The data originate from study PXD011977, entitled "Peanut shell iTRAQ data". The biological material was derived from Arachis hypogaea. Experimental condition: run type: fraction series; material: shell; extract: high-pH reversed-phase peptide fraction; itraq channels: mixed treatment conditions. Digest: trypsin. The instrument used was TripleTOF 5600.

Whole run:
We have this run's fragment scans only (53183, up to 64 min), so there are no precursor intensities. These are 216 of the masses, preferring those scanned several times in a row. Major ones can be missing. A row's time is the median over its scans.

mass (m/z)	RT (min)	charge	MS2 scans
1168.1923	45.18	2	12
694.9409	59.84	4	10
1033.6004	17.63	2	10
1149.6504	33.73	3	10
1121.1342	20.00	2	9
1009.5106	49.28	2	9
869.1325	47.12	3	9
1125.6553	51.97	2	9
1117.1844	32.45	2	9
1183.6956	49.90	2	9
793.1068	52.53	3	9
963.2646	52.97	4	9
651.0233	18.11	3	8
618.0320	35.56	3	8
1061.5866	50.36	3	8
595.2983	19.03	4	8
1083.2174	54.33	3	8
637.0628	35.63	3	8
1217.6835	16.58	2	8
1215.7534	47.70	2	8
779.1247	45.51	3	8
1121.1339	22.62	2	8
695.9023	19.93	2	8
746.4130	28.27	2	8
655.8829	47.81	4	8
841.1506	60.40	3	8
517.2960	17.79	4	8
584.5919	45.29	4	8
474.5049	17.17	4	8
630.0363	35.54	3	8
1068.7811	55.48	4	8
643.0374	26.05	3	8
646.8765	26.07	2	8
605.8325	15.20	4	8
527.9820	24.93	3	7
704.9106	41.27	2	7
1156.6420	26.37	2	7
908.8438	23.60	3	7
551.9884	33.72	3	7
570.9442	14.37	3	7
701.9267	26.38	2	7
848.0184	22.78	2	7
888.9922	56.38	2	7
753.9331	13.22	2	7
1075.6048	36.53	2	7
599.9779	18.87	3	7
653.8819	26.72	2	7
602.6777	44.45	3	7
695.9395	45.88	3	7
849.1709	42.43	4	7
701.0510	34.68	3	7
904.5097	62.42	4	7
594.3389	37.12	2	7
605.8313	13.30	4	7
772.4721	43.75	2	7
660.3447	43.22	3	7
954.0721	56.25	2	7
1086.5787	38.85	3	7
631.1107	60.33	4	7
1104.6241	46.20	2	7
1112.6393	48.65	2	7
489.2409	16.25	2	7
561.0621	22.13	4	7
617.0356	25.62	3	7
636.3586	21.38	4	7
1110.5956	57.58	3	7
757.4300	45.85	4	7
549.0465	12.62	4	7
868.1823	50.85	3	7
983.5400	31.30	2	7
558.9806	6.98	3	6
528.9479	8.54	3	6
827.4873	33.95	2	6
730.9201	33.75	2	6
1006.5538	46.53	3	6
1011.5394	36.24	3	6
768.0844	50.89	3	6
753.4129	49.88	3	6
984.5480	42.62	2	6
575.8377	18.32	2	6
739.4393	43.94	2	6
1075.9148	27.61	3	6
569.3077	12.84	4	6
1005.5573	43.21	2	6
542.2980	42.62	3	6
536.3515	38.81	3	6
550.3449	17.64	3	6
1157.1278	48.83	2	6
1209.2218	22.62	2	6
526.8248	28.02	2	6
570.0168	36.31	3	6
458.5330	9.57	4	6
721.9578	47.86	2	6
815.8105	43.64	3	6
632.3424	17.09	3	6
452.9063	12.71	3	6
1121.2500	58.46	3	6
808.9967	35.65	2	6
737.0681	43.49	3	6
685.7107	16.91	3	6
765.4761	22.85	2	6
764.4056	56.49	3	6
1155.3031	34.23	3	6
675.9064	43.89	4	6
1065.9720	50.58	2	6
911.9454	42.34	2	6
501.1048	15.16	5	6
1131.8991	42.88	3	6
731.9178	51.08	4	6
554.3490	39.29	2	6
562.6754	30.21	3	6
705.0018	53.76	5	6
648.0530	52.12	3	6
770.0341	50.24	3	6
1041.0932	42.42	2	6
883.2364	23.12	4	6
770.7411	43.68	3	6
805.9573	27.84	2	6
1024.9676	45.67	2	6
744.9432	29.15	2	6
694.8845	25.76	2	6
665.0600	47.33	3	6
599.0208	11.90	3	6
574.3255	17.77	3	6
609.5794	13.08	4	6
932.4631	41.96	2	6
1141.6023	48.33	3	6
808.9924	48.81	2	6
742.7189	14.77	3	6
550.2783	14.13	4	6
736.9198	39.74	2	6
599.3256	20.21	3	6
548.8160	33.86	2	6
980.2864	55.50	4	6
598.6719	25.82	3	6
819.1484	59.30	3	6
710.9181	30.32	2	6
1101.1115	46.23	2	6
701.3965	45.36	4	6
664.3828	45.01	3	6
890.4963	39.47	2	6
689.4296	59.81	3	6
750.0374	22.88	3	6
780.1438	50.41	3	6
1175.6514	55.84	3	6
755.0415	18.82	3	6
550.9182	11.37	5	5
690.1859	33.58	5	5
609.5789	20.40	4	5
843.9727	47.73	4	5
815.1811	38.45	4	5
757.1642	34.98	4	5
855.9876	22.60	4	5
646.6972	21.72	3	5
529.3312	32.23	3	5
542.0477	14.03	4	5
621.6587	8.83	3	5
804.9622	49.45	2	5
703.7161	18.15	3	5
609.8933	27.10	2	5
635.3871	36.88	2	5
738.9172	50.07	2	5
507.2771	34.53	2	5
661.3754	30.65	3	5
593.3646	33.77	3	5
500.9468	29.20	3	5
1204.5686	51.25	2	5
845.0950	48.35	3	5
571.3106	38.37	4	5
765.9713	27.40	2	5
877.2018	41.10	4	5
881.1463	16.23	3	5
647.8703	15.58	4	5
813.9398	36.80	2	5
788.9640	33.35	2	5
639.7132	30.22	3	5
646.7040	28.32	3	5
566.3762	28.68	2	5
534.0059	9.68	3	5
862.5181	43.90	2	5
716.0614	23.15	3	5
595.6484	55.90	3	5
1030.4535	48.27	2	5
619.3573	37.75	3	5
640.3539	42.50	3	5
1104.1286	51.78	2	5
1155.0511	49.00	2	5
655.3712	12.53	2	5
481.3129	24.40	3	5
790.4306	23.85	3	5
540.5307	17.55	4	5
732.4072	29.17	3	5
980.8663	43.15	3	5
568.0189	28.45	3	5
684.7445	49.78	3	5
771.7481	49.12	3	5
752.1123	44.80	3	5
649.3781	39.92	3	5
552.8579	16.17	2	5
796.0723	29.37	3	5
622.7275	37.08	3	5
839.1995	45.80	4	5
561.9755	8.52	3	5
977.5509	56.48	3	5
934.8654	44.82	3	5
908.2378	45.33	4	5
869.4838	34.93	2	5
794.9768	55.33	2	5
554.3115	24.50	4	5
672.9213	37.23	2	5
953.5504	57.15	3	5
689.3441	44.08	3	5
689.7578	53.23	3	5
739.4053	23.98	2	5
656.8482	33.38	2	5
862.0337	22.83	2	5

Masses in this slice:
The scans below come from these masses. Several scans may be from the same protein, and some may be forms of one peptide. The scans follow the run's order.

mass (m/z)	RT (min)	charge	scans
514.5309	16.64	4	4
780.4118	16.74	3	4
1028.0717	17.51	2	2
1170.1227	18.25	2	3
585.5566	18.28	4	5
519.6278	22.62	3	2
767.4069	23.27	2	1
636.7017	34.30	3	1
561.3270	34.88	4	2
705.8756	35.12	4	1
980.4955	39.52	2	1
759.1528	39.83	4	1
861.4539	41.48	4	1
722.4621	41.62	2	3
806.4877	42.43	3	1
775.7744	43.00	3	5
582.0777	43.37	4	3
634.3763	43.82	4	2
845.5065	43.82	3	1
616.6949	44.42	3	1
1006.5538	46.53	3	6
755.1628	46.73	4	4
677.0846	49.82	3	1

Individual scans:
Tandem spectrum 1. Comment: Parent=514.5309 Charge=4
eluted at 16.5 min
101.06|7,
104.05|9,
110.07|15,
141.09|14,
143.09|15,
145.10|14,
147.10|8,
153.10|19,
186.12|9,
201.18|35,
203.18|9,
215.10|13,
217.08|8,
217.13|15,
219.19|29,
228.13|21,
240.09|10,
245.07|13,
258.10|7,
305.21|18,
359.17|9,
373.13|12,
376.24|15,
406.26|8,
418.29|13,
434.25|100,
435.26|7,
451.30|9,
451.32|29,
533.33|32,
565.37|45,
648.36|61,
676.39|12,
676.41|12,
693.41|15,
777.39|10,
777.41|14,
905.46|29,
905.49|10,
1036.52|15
Interpretation: (itraq8)-EVDEQMINVQNK(itraq8)
Certainty: 0.50
Runners-up: (itraq8)-EVDEQMLNVQNK(itraq8) (0.50)
The sequence fits with Ile and with Leu.
Protein: Tubulin beta chain (Ahy_B06g079820, A0A444YG88)
Peaks accounted for (best match): int DEQ 373.13, a1 406.26, b1 434.25, y1 451.32, b2 533.33, y2 565.37, b3 648.36, y3-NH3 676.39, y3 693.41, b4 777.39, b5 905.46

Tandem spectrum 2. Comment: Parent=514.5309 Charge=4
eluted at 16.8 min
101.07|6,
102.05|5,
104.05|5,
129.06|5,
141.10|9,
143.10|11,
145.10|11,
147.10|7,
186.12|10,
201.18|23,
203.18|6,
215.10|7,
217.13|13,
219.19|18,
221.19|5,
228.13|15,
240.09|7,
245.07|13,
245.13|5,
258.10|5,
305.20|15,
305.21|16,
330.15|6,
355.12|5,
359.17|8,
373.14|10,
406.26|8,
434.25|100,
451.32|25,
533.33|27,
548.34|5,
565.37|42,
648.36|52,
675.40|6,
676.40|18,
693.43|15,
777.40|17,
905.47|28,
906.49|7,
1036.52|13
Interpretation: (itraq8)-EVDEQMINVQNK(itraq8)
Certainty: 0.50
Runners-up: (itraq8)-EVDEQMLNVQNK(itraq8) (0.50)
The sequence fits with Ile and with Leu.
Protein: Tubulin beta chain (Ahy_B06g079820, A0A444YG88)
Peaks accounted for (best match): int DEQ 373.14, a1 406.26, b1 434.25, y1 451.32, b2 533.33, y2-NH3 548.34, y2 565.37, b3 648.36, y3-NH3 676.40, y3 693.43, b4 777.40, b5 905.47, b6 1036.52

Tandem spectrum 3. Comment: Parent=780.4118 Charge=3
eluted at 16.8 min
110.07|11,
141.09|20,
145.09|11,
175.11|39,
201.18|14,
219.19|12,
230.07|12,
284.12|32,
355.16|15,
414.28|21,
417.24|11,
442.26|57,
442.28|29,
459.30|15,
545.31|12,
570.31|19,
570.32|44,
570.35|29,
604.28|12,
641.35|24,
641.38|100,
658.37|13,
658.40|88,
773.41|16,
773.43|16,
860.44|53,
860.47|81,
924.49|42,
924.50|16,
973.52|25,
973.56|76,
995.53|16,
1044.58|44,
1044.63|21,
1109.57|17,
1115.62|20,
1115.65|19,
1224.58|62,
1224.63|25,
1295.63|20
Interpretation: (itraq8)-HQAPADANDAALSDLQLER
Certainty: 0.50
Runners-up: (itraq8)-HQAPADANDAAISDLQLER (0.50)
The sequence fits with Ile and with Leu.
Protein: Tubulin beta chain (Ahy_B06g079820, A0A444YG88)
Peaks accounted for (best match): a1 414.28, y3 417.24, b1 442.26, y4 545.31, b2 570.32, b9-NH3++ 604.28, y5-NH3 641.35, b3 641.38, y5 658.40, y6 773.41, y7 860.44, b6 924.49, y8 973.52, b7 995.53, y9 1044.58, b8 1109.57, y10 1115.62, b9 1224.58, b10 1295.63

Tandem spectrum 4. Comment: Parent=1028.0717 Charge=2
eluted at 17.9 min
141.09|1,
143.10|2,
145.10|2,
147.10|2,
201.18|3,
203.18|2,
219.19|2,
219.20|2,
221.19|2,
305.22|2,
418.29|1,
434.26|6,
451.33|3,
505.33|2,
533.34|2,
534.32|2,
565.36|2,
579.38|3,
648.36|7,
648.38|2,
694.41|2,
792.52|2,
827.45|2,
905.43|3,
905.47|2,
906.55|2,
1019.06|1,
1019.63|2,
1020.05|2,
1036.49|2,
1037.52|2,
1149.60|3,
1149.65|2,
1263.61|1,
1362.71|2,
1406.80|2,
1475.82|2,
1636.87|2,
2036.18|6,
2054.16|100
Interpretation: (itraq8)-EVDEQMINVQNK(itraq8)
Certainty: 0.50
Runners-up: (itraq8)-EVDEQMLNVQNK(itraq8) (0.50)
The sequence fits with Ile and with Leu.
Protein: Tubulin beta chain (Ahy_B06g079820, A0A444YG88)
Peaks accounted for (best match): whole tag 305.22, b1 434.26, a2 505.33, b2 533.34, y2 565.36, b3 648.36, b5 905.43, y5 906.55, parent-H2O++ 1019.06, y6 1019.63, b6 1036.49, b7 1149.60, b8 1263.61, b9 1362.71

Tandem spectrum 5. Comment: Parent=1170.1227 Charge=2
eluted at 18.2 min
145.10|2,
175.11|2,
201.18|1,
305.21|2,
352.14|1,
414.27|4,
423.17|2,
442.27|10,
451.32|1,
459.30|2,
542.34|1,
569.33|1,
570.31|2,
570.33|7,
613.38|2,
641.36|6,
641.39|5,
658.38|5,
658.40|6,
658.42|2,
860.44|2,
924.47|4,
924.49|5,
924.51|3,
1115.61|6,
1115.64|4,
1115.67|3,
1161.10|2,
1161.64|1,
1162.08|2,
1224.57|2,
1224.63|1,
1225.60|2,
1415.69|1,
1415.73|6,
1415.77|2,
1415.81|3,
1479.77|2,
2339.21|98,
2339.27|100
Interpretation: (itraq8)-HQAPADANDAALSDLQLER
Certainty: 0.45
Runners-up: (itraq8)-HQAPADANDAAISDLQLER (0.45)
The sequence fits with Ile and with Leu.
Protein: Tubulin beta chain (Ahy_B06g079820, A0A444YG88)
Peaks accounted for (best match): a1 414.27, b1 442.27, a2 542.34, b2 570.33, a3 613.38, b3 641.36, y5 658.38, y7 860.44, b6 924.49, y10 1115.61, parent-H2O++ 1161.10, b9 1224.57, y13 1415.69, b12 1479.77

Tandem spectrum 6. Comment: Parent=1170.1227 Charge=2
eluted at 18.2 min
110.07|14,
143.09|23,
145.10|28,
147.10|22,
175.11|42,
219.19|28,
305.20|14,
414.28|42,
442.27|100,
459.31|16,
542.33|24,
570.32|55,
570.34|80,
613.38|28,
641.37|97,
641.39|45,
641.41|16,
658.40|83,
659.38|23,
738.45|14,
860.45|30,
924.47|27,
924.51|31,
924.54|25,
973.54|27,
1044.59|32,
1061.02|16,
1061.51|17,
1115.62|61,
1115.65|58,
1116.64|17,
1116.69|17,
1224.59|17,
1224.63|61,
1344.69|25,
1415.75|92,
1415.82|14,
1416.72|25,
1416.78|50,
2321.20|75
Interpretation: (itraq8)-HQAPADANDAALSDLQLER
Certainty: 0.50
Runners-up: (itraq8)-HQAPADANDAAISDLQLER (0.50)
The sequence fits with Ile and with Leu.
Protein: Tubulin beta chain (Ahy_B06g079820, A0A444YG88)
Peaks accounted for (best match): a1 414.28, b1 442.27, a2 542.33, b2 570.34, a3 613.38, b3 641.37, y5 658.40, y7 860.45, b6 924.47, y8 973.54, y9 1044.59, y10 1115.62, b9 1224.59, y12 1344.69, y13 1415.75

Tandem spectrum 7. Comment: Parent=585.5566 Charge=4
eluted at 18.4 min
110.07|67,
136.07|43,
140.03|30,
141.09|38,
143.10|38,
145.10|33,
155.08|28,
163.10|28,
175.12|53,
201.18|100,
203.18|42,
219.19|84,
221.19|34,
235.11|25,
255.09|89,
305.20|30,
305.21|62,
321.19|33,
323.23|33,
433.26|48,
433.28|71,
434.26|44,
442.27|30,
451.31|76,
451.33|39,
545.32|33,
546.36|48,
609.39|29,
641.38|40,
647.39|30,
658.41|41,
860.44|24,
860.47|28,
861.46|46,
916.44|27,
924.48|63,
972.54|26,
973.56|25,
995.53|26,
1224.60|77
Interpretation: (itraq8)-HQAPADANDAALSDLQLER
Certainty: 0.45
Runners-up: (itraq8)-HQAPADANDAAISDLQLER (0.45)
The sequence fits with Ile and with Leu.
Protein: Tubulin beta chain (Ahy_B06g079820, A0A444YG88)
Peaks accounted for (best match): y1 175.12, b3++ 321.19, b1 442.27, b3 641.38, y7 860.44, b6 924.48, b7 995.53, b9 1224.60

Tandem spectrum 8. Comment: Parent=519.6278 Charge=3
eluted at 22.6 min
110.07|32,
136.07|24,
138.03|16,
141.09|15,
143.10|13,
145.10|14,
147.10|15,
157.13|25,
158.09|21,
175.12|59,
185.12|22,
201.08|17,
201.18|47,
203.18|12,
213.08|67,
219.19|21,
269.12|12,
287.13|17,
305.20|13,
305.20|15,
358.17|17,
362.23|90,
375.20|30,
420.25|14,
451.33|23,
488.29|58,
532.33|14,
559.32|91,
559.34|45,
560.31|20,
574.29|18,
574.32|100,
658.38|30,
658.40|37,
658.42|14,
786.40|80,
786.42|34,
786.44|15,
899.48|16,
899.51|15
Interpretation: (itraq8)-GPDPDLVAIAER
Certainty: 0.99
Protein: Cytosolic Fe-S cluster assembly factor NBP35 (NBP35, A0A445C0T1)
Peaks accounted for: y2-NH3 287.13, y3-NH3 358.17, b1 362.23, y3 375.20, y4 488.29, y5 559.32, b3 574.32, y6 658.40, b5 786.40, b6 899.48

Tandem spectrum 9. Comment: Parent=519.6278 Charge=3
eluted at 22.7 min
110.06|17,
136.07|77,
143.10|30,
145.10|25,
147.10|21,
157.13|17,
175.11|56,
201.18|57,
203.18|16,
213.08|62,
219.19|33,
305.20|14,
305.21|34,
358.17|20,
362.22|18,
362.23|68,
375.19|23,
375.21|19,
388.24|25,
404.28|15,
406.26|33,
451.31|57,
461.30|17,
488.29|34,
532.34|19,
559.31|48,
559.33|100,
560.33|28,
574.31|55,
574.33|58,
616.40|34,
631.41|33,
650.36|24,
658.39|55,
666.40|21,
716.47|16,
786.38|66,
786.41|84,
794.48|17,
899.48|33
The same precursor as scan 8 and at about the same time. The peaks in common include scan 8's b1, b3, b5, b6, y3, y4, y5 and y6.
Interpretation: (itraq8)-GPDPDLVAIAER
Certainty: 0.99
Protein: Cytosolic Fe-S cluster assembly factor NBP35 (NBP35, A0A445C0T1)
Peaks accounted for: whole tag 305.21, y3-NH3 358.17, b1 362.23, y3 375.19, y4 488.29, y5 559.31, b3 574.31, y6 658.39, b5 786.38, b6 899.48

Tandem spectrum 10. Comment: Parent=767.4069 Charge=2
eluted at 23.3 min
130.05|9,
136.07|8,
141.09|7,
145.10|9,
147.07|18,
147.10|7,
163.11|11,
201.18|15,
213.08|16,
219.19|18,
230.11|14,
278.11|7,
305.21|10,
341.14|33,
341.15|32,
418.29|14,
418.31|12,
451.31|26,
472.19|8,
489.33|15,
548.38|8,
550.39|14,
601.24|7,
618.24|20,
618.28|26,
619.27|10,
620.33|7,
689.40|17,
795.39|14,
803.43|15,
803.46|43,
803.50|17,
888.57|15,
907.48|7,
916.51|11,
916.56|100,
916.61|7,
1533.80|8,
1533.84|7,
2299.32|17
Interpretation: (itraq8)-LAAEGGIPDQMQ
Certainty: 0.90
Protein: AAA+ ATPase domain-containing protein (Ahy_B05g079341, A0A444Z9K2)
Peaks accounted for: y1-NH3 130.05, b1 418.29, b2 489.33, y5-NH3 601.24, y5 618.24, b4 689.40, b6 803.46, b7 916.56

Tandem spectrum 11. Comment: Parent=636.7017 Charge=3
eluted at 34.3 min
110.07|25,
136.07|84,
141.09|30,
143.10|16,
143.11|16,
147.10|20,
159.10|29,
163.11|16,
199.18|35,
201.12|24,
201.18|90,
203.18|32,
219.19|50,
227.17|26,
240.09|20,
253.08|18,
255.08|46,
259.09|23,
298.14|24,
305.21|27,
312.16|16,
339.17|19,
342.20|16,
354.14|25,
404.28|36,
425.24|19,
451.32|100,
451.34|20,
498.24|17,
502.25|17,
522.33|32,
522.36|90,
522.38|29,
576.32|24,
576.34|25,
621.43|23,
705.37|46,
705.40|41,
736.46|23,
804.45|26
Interpretation: LLDTVQQNLFDVAK(itraq8)
Certainty: 0.85
Protein: proline--tRNA ligase (Ahy_A06g027203, A0A445CMW9)
Peaks accounted for: a2 199.18, b2 227.17, whole tag 305.21, b3 342.20, b4-H2O 425.24, y1 451.32, y2 522.36, y3 621.43, y4 736.46

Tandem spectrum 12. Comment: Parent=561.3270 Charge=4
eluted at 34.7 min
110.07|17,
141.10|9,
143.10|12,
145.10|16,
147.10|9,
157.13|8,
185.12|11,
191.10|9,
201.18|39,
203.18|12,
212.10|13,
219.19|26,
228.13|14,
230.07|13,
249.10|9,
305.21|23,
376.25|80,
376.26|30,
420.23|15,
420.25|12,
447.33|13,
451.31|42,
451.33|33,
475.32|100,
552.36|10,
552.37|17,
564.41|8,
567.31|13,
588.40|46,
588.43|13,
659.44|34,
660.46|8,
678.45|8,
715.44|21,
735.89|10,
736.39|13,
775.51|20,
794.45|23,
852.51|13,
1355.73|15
Interpretation: (itraq8)-AVIALDGGLFEHYTK(itraq8)
Certainty: 0.99
Protein: Phosphotransferase (Ahy_A03g014503, A0A445DXW4)
Peaks accounted for: whole tag 305.21, b1 376.25, a2 447.33, y1 451.31, b2 475.32, y2 552.37, b3 588.40, b4 659.44, y3 715.44, y10++ 735.89, y10++ 13C 736.39, y9 1355.73

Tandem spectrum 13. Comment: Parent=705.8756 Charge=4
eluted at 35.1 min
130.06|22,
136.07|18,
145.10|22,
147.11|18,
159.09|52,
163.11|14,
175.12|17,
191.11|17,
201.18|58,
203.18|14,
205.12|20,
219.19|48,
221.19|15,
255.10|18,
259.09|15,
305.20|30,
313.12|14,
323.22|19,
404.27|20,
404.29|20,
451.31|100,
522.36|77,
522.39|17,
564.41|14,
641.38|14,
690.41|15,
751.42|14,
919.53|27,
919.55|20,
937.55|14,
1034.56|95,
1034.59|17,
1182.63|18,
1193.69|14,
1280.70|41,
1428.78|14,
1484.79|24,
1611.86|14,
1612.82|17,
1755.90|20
Interpretation: (itraq8)-VFRPDN(deam)FVFGQSGAGNNWAK(itraq8)
Certainty: 0.90
Protein: Tubulin beta chain (Ahy_B06g079820, A0A444YG88)
Peaks accounted for: y2 522.36, b5 919.53, b6 1034.56, b8 1280.70, b10 1484.79

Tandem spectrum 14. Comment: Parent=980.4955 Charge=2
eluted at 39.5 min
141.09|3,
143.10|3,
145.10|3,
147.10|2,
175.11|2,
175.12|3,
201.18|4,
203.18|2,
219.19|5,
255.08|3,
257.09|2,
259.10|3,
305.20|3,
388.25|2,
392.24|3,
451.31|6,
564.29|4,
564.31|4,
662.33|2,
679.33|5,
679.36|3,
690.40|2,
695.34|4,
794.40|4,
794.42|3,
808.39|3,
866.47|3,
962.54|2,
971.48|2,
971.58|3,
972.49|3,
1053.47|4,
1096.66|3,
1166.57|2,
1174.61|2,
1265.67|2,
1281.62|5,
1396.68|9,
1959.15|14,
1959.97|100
Interpretation: (itraq8)-SGDMVINMEWGNFR
Certainty: 0.90
Protein: Phosphotransferase (Ahy_A03g014503, A0A445DXW4)
Peaks accounted for: y1 175.12, b1 392.24, b3 564.29, y5 679.33, b4 695.34, b5 794.40, parent-H2O++ 971.48, y8 1053.47, b9 1281.62

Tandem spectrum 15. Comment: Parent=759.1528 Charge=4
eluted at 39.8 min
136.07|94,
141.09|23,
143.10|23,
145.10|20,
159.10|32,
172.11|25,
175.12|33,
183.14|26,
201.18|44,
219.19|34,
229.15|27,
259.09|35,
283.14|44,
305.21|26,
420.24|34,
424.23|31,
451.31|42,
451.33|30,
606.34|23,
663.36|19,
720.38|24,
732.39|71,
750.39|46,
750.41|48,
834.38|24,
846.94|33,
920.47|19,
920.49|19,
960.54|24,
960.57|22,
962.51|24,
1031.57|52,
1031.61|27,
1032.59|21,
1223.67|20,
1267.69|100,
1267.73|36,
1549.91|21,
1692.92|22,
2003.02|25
Interpretation: (itraq8)-DSVGSPIAYFYFDPYSRPSEK(itraq8)
Certainty: 0.99
Protein: oligopeptidase A (Ahy_A03g011221, A0A445DQ26)
Peaks accounted for: whole tag 305.21, b1 420.24, y1 451.33, b3 606.34, b4 663.36, b5-H2O 732.39, b5 750.39, y11++ 846.94, y12++ 920.47, b7 960.54, b8 1031.57, y8 1267.69, y13 2003.02

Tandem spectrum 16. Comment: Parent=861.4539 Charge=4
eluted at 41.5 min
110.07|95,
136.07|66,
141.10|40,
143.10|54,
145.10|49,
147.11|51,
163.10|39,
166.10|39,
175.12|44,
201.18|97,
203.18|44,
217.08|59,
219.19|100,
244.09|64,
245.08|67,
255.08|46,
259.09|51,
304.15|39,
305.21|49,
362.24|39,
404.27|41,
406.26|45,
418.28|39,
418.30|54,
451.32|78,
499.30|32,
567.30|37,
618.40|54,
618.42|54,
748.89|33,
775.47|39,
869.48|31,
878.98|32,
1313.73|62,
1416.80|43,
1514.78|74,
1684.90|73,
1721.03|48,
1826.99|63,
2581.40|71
Interpretation: (itraq8)-TIVIEHSNDGSGIGAALLAASHSQYLGVDEN
Certainty: 0.60
Protein: Phosphotransferase (Ahy_A03g014503, A0A445DXW4), if the peptide is right
Peaks accounted for: y2-H2O 244.09, y2-NH3 245.08, b1 406.26, b6++ 499.30, b3 618.42, b12-H2O++ 748.89, b15-H2O++ 869.48, b9 1313.73, b12 1514.78, b14 1684.90, b16 1826.99

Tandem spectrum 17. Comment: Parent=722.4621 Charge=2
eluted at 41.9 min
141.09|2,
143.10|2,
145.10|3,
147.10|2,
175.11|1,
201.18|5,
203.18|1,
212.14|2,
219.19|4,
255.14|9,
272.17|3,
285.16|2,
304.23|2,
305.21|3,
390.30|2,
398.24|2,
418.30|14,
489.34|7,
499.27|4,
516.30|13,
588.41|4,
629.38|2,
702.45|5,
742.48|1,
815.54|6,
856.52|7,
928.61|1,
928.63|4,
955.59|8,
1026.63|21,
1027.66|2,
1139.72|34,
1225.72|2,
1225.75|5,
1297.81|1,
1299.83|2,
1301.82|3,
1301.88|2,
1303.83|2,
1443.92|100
Interpretation: (itraq8)-LAVNLIPFPR
Certainty: 0.99
Protein: Tubulin beta chain (Ahy_B06g079820, A0A444YG88)
Peaks accounted for: y2-NH3 255.14, y2 272.17, a1 390.30, int AVNL 398.24, b1 418.30, b2 489.34, y4-NH3 499.27, y4 516.30, b3 588.41, y5 629.38, b4 702.45, y6 742.48, b5 815.54, y7 856.52, b6 928.61, y8 955.59, y9 1026.63, parent 1443.92

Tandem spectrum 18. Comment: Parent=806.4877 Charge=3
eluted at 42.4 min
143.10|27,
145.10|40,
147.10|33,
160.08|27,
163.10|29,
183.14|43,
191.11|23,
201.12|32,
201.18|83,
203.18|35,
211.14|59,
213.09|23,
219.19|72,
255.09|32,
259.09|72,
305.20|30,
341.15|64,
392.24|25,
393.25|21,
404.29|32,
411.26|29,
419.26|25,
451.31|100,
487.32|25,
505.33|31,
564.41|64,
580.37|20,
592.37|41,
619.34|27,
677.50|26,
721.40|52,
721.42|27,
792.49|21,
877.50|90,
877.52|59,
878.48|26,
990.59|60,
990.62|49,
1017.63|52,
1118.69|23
Interpretation: (itraq8)-SLSEVGLPLVTPDQIIK(itraq8)
Certainty: 0.99
Protein: CBS domain-containing protein (Ahy_B01g054285, A0A445ATP7)
Peaks accounted for: y1 451.31, b2-H2O 487.32, b2 505.33, y2 564.41, b3 592.37, y3 677.50, b4 721.40, b6 877.50, b7 990.59, y6 1017.63, y7 1118.69

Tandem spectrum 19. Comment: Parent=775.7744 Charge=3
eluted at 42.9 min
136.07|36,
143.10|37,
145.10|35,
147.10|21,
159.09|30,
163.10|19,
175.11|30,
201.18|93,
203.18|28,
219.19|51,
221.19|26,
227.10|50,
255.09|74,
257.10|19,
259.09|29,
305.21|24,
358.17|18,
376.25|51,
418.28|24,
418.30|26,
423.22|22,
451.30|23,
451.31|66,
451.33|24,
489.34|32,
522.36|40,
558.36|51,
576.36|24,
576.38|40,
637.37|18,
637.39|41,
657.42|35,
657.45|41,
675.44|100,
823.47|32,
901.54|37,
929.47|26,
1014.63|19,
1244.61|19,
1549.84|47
Interpretation: (itraq8)-ALSVPELTQQMWDAK(itraq8)
Certainty: 0.99
Protein: a variant or close relative of Tubulin beta chain (Ahy_B06g079820, A0A444YG88)
Peaks accounted for: int TQQ 358.17, b1 376.25, y1 451.31, b2 489.34, y2 522.36, b3-H2O 558.36, b3 576.36, y3 637.39, b4-H2O 657.42, b4 675.44, y4 823.47, b6 901.54, b7 1014.63

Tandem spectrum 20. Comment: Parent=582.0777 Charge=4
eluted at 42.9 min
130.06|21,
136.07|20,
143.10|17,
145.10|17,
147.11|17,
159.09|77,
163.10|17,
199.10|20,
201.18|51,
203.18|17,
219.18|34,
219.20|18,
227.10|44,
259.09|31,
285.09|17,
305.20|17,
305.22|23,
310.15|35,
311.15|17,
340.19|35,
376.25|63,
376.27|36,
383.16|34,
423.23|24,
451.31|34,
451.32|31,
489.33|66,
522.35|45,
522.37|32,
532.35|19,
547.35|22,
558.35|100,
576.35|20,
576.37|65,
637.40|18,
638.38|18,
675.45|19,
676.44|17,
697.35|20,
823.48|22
The same neutral mass as scan 19, at another charge and at about the same time. Shared peaks include scan 19's b1, b2, y1 and y2.
Interpretation: (itraq8)-ALSVPELTQQMWDAK(itraq8)
Certainty: 0.90
Protein: a variant or close relative of Tubulin beta chain (Ahy_B06g079820, A0A444YG88)
Peaks accounted for: b1 376.25, y1 451.32, b2 489.33, y2 522.35, b3-H2O 558.35, b3 576.37, int PELTQQ 697.35

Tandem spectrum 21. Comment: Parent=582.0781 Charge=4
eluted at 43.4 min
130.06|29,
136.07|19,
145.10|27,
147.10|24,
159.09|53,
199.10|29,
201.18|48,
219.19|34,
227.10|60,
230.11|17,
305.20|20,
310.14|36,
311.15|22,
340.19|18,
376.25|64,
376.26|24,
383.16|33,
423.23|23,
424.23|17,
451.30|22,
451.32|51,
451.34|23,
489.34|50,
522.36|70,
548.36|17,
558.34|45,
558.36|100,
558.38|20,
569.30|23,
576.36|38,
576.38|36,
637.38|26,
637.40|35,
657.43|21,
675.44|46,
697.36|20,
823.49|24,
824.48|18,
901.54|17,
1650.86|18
The same precursor as scan 20 and at about the same time. Recurring here: that scan's b1, b2, b3, y1 and y2.
Interpretation: (itraq8)-ALSVPELTQQMWDAK(itraq8)
Certainty: 0.99
Protein: a variant or close relative of Tubulin beta chain (Ahy_B06g079820, A0A444YG88)
Peaks accounted for: int PEL 340.19, b1 376.25, y1 451.32, b2 489.34, y2 522.36, b3-H2O 558.36, int PELTQ 569.30, b3 576.38, y3 637.38, b4-H2O 657.43, b4 675.44, int PELTQQ 697.36, b6 901.54, y11 1650.86

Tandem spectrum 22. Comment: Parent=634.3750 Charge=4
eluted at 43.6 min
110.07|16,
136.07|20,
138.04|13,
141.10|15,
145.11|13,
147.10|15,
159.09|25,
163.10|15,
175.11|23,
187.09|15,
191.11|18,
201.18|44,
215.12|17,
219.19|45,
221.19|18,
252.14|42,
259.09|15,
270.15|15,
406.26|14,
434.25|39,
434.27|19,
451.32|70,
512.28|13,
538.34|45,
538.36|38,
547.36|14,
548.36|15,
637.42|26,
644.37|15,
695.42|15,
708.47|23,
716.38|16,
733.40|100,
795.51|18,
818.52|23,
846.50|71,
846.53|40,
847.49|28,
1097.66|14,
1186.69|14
Interpretation: (itraq8)-EIEGLPATALGLAAQSAVSK(itraq8)
Certainty: 0.90
Protein: oligopeptidase A (Ahy_A03g011221, A0A445DQ26)
Peaks accounted for: int PAT-H2O 252.14, int PAT 270.15, a1 406.26, b1 434.25, y1 451.32, y2 538.36, y3 637.42, y4 708.47, b4 733.40, b5 846.50

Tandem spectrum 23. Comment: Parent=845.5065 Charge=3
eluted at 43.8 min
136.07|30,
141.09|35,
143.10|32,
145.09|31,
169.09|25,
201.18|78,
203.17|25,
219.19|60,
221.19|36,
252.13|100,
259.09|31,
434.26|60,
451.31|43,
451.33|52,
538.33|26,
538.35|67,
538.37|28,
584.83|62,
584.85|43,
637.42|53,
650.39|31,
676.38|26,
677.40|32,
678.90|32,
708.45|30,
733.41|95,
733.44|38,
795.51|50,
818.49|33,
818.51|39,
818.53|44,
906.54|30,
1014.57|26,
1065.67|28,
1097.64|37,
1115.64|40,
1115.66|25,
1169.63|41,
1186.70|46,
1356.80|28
The same neutral mass as scan 22, at another charge and at about the same time. Shared peaks include that scan's b1, b4, y2 and y3.
Interpretation: (itraq8)-EIEGLPATALGLAAQSAVSK(itraq8)
Certainty: 0.90
Protein: oligopeptidase A (Ahy_A03g011221, A0A445DQ26)
Peaks accounted for: b1 434.26, y2 538.35, y3 637.42, b3 676.38, y4 708.45, b4 733.41, b7 1014.57, b8 1115.64

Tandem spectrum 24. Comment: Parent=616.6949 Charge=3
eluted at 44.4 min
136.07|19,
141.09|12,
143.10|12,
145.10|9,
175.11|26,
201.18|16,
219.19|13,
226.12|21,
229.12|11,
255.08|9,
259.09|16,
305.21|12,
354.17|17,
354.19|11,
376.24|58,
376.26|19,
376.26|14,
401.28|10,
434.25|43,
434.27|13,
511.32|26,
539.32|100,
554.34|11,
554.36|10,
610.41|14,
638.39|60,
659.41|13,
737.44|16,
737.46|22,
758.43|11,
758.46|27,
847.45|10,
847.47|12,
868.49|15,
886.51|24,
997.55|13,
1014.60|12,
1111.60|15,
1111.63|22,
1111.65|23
Interpretation: (itraq8)-AYVVPQQVEELLR
Certainty: 0.99
Protein: Nicotinate phosphoribosyltransferase (Ahy_A01g003656, A0A445ETV9)
Peaks accounted for: y1 175.11, int PQ 226.12, int VE 229.12, int EE 259.09, int PQQ 354.17, b1 376.24, y3 401.28, a2 511.32, b2 539.32, b3 638.39, b4 737.44, y6 758.43, y7-H2O 868.49, y7 886.51, y8-NH3 997.55, y9 1111.60

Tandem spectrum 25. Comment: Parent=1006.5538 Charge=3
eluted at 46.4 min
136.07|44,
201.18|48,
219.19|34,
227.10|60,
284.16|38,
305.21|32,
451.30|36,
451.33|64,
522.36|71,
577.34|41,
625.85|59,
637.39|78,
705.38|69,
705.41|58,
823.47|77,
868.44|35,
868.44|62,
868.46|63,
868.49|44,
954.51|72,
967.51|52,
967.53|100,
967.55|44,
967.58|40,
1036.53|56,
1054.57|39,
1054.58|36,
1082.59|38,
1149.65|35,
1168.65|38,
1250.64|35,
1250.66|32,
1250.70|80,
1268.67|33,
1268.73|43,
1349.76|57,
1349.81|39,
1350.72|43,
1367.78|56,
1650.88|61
Interpretation: (itraq8)-GSQQYVSLTVPELTQQMWDAK(itraq8)
Certainty: 0.90
Protein: Tubulin beta chain (Ahy_B06g079820, A0A444YG88)
Peaks accounted for: immonium Y 136.07, whole tag 305.21, y2 522.36, y3 637.39, b4 705.38, y4 823.47, b5 868.44, y5 954.51, b6 967.51, b7-H2O 1036.53, b7 1054.57, b9-H2O 1250.66, b9 1268.67, b10-H2O 1349.76, b10-NH3 1350.72

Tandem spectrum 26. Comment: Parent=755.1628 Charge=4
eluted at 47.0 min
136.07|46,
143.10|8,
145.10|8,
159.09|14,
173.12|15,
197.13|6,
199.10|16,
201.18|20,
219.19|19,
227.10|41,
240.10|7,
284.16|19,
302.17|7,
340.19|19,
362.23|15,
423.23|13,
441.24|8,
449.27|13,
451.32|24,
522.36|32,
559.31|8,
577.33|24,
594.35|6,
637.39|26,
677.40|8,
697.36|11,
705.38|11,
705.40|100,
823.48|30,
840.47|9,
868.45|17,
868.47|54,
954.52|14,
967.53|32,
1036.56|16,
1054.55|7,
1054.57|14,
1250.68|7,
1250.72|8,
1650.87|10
Same neutral mass as scan 25, at another charge. Recurring here: scan 25's b4, b5, b7, y2, y3 and y5.
Interpretation: (itraq8)-GSQQYVSLTVPELTQQMWDAK(itraq8)
Certainty: 0.99
Protein: Tubulin beta chain (Ahy_B06g079820, A0A444YG88)
Peaks accounted for: int SLT-H2O 284.16, int SLT 302.17, int PEL 340.19, b1 362.23, int PELT 441.24, b2 449.27, y1 451.32, y2 522.36, b3-H2O 559.31, b3 577.33, y3 637.39, int PELTQQ 697.36, b4 705.38, b5 868.45, y5 954.52, b6 967.53, b7 1054.55, b9-H2O 1250.68, y11 1650.87

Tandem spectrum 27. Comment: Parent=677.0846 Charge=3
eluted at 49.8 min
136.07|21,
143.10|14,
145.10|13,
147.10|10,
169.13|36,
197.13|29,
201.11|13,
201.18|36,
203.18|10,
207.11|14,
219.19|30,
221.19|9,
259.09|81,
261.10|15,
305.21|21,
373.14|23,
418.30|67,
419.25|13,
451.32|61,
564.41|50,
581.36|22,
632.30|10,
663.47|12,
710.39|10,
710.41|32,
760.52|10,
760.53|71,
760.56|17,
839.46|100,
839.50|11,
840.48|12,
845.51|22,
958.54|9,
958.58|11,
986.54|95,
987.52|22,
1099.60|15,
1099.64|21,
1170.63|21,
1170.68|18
Interpretation: (itraq8)-IYEEFLAVPVIK(itraq8)
Certainty: 0.99
Protein: proline--tRNA ligase (Ahy_A06g027203, A0A445CMW9)
Peaks accounted for: b1 418.30, y1 451.32, y2 564.41, b2 581.36, y3 663.47, b3 710.39, y4 760.52, b6 1099.60, b7 1170.63

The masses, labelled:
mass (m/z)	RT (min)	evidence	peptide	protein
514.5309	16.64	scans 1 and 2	(itraq8)-EVDEQMINVQNK(itraq8) (I or L uncertain)	Tubulin beta chain (A0A444YG88)
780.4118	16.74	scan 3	(itraq8)-HQAPADANDAALSDLQLER (I or L uncertain)	Tubulin beta chain (A0A444YG88)
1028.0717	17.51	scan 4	(itraq8)-EVDEQMINVQNK(itraq8) (I or L uncertain)	Tubulin beta chain (A0A444YG88)
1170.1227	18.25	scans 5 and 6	(itraq8)-HQAPADANDAALSDLQLER (I or L uncertain)	Tubulin beta chain (A0A444YG88)
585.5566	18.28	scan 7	(itraq8)-HQAPADANDAALSDLQLER (I or L uncertain)	Tubulin beta chain (A0A444YG88)
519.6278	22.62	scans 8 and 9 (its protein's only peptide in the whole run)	(itraq8)-GPDPDLVAIAER	NBP35 (rests on one peptide)
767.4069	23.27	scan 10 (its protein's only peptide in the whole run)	(itraq8)-LAAEGGIPDQMQ	AAA+ ATPase domain-containing protein (A0A444Z9K2) (rests on one peptide)
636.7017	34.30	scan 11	LLDTVQQNLFDVAK(itraq8)	proline--tRNA ligase (A0A445CMW9)
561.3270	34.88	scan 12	(itraq8)-AVIALDGGLFEHYTK(itraq8)	Phosphotransferase (A0A445DXW4)
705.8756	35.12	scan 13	(itraq8)-VFRPDN(deam)FVFGQSGAGNNWAK(itraq8)	Tubulin beta chain (A0A444YG88)
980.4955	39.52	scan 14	(itraq8)-SGDMVINMEWGNFR	Phosphotransferase (A0A445DXW4)
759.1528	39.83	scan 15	(itraq8)-DSVGSPIAYFYFDPYSRPSEK(itraq8)	oligopeptidase A (A0A445DQ26)
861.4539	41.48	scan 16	(itraq8)-TIVIEHSNDGSGIGAALLAASHSQYLGVDEN (uncertain)	Phosphotransferase (A0A445DXW4), if the peptide is right
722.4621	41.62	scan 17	(itraq8)-LAVNLIPFPR	Tubulin beta chain (A0A444YG88)
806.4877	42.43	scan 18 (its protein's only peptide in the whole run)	(itraq8)-SLSEVGLPLVTPDQIIK(itraq8)	CBS domain-containing protein (A0A445ATP7) (rests on one peptide)
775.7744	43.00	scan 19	(itraq8)-ALSVPELTQQMWDAK(itraq8)	a variant or close relative of Tubulin beta chain (A0A444YG88)
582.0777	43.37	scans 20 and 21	(itraq8)-ALSVPELTQQMWDAK(itraq8)	a variant or close relative of Tubulin beta chain (A0A444YG88)
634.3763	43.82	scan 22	(itraq8)-EIEGLPATALGLAAQSAVSK(itraq8)	oligopeptidase A (A0A445DQ26)
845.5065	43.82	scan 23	(itraq8)-EIEGLPATALGLAAQSAVSK(itraq8)	oligopeptidase A (A0A445DQ26)
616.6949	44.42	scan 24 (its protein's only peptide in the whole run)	(itraq8)-AYVVPQQVEELLR	Nicotinate phosphoribosyltransferase (A0A445ETV9) (rests on one peptide)
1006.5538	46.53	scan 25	(itraq8)-GSQQYVSLTVPELTQQMWDAK(itraq8)	Tubulin beta chain (A0A444YG88)
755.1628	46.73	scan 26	(itraq8)-GSQQYVSLTVPELTQQMWDAK(itraq8)	Tubulin beta chain (A0A444YG88)
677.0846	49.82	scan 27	(itraq8)-IYEEFLAVPVIK(itraq8)	proline--tRNA ligase (A0A445CMW9)

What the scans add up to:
- Scans 1, 2, 3, 4, 5, 6, 7, 13, 17, 19, 20, 21, 25 and 26: 6 peptides of Tubulin beta chain (Ahy_B06g079820, A0A444YG88) or of its close relatives.
- Scans 11 and 27: 2 peptides of proline--tRNA ligase (Ahy_A06g027203, A0A445CMW9). These scans cover residues 209-220 and 411-424 of its 510 residues.
- Scans 12 and 14: 2 peptides of Phosphotransferase (Ahy_A03g014503, A0A445DXW4). These scans cover residues 324-337 and 482-496 of its 546 residues. Scan 16 may belong here too.
- Scans 15, 22 and 23: 2 peptides of oligopeptidase A (Ahy_A03g011221, A0A445DQ26). These scans cover residues 191-210 and 446-466 of its 739 residues.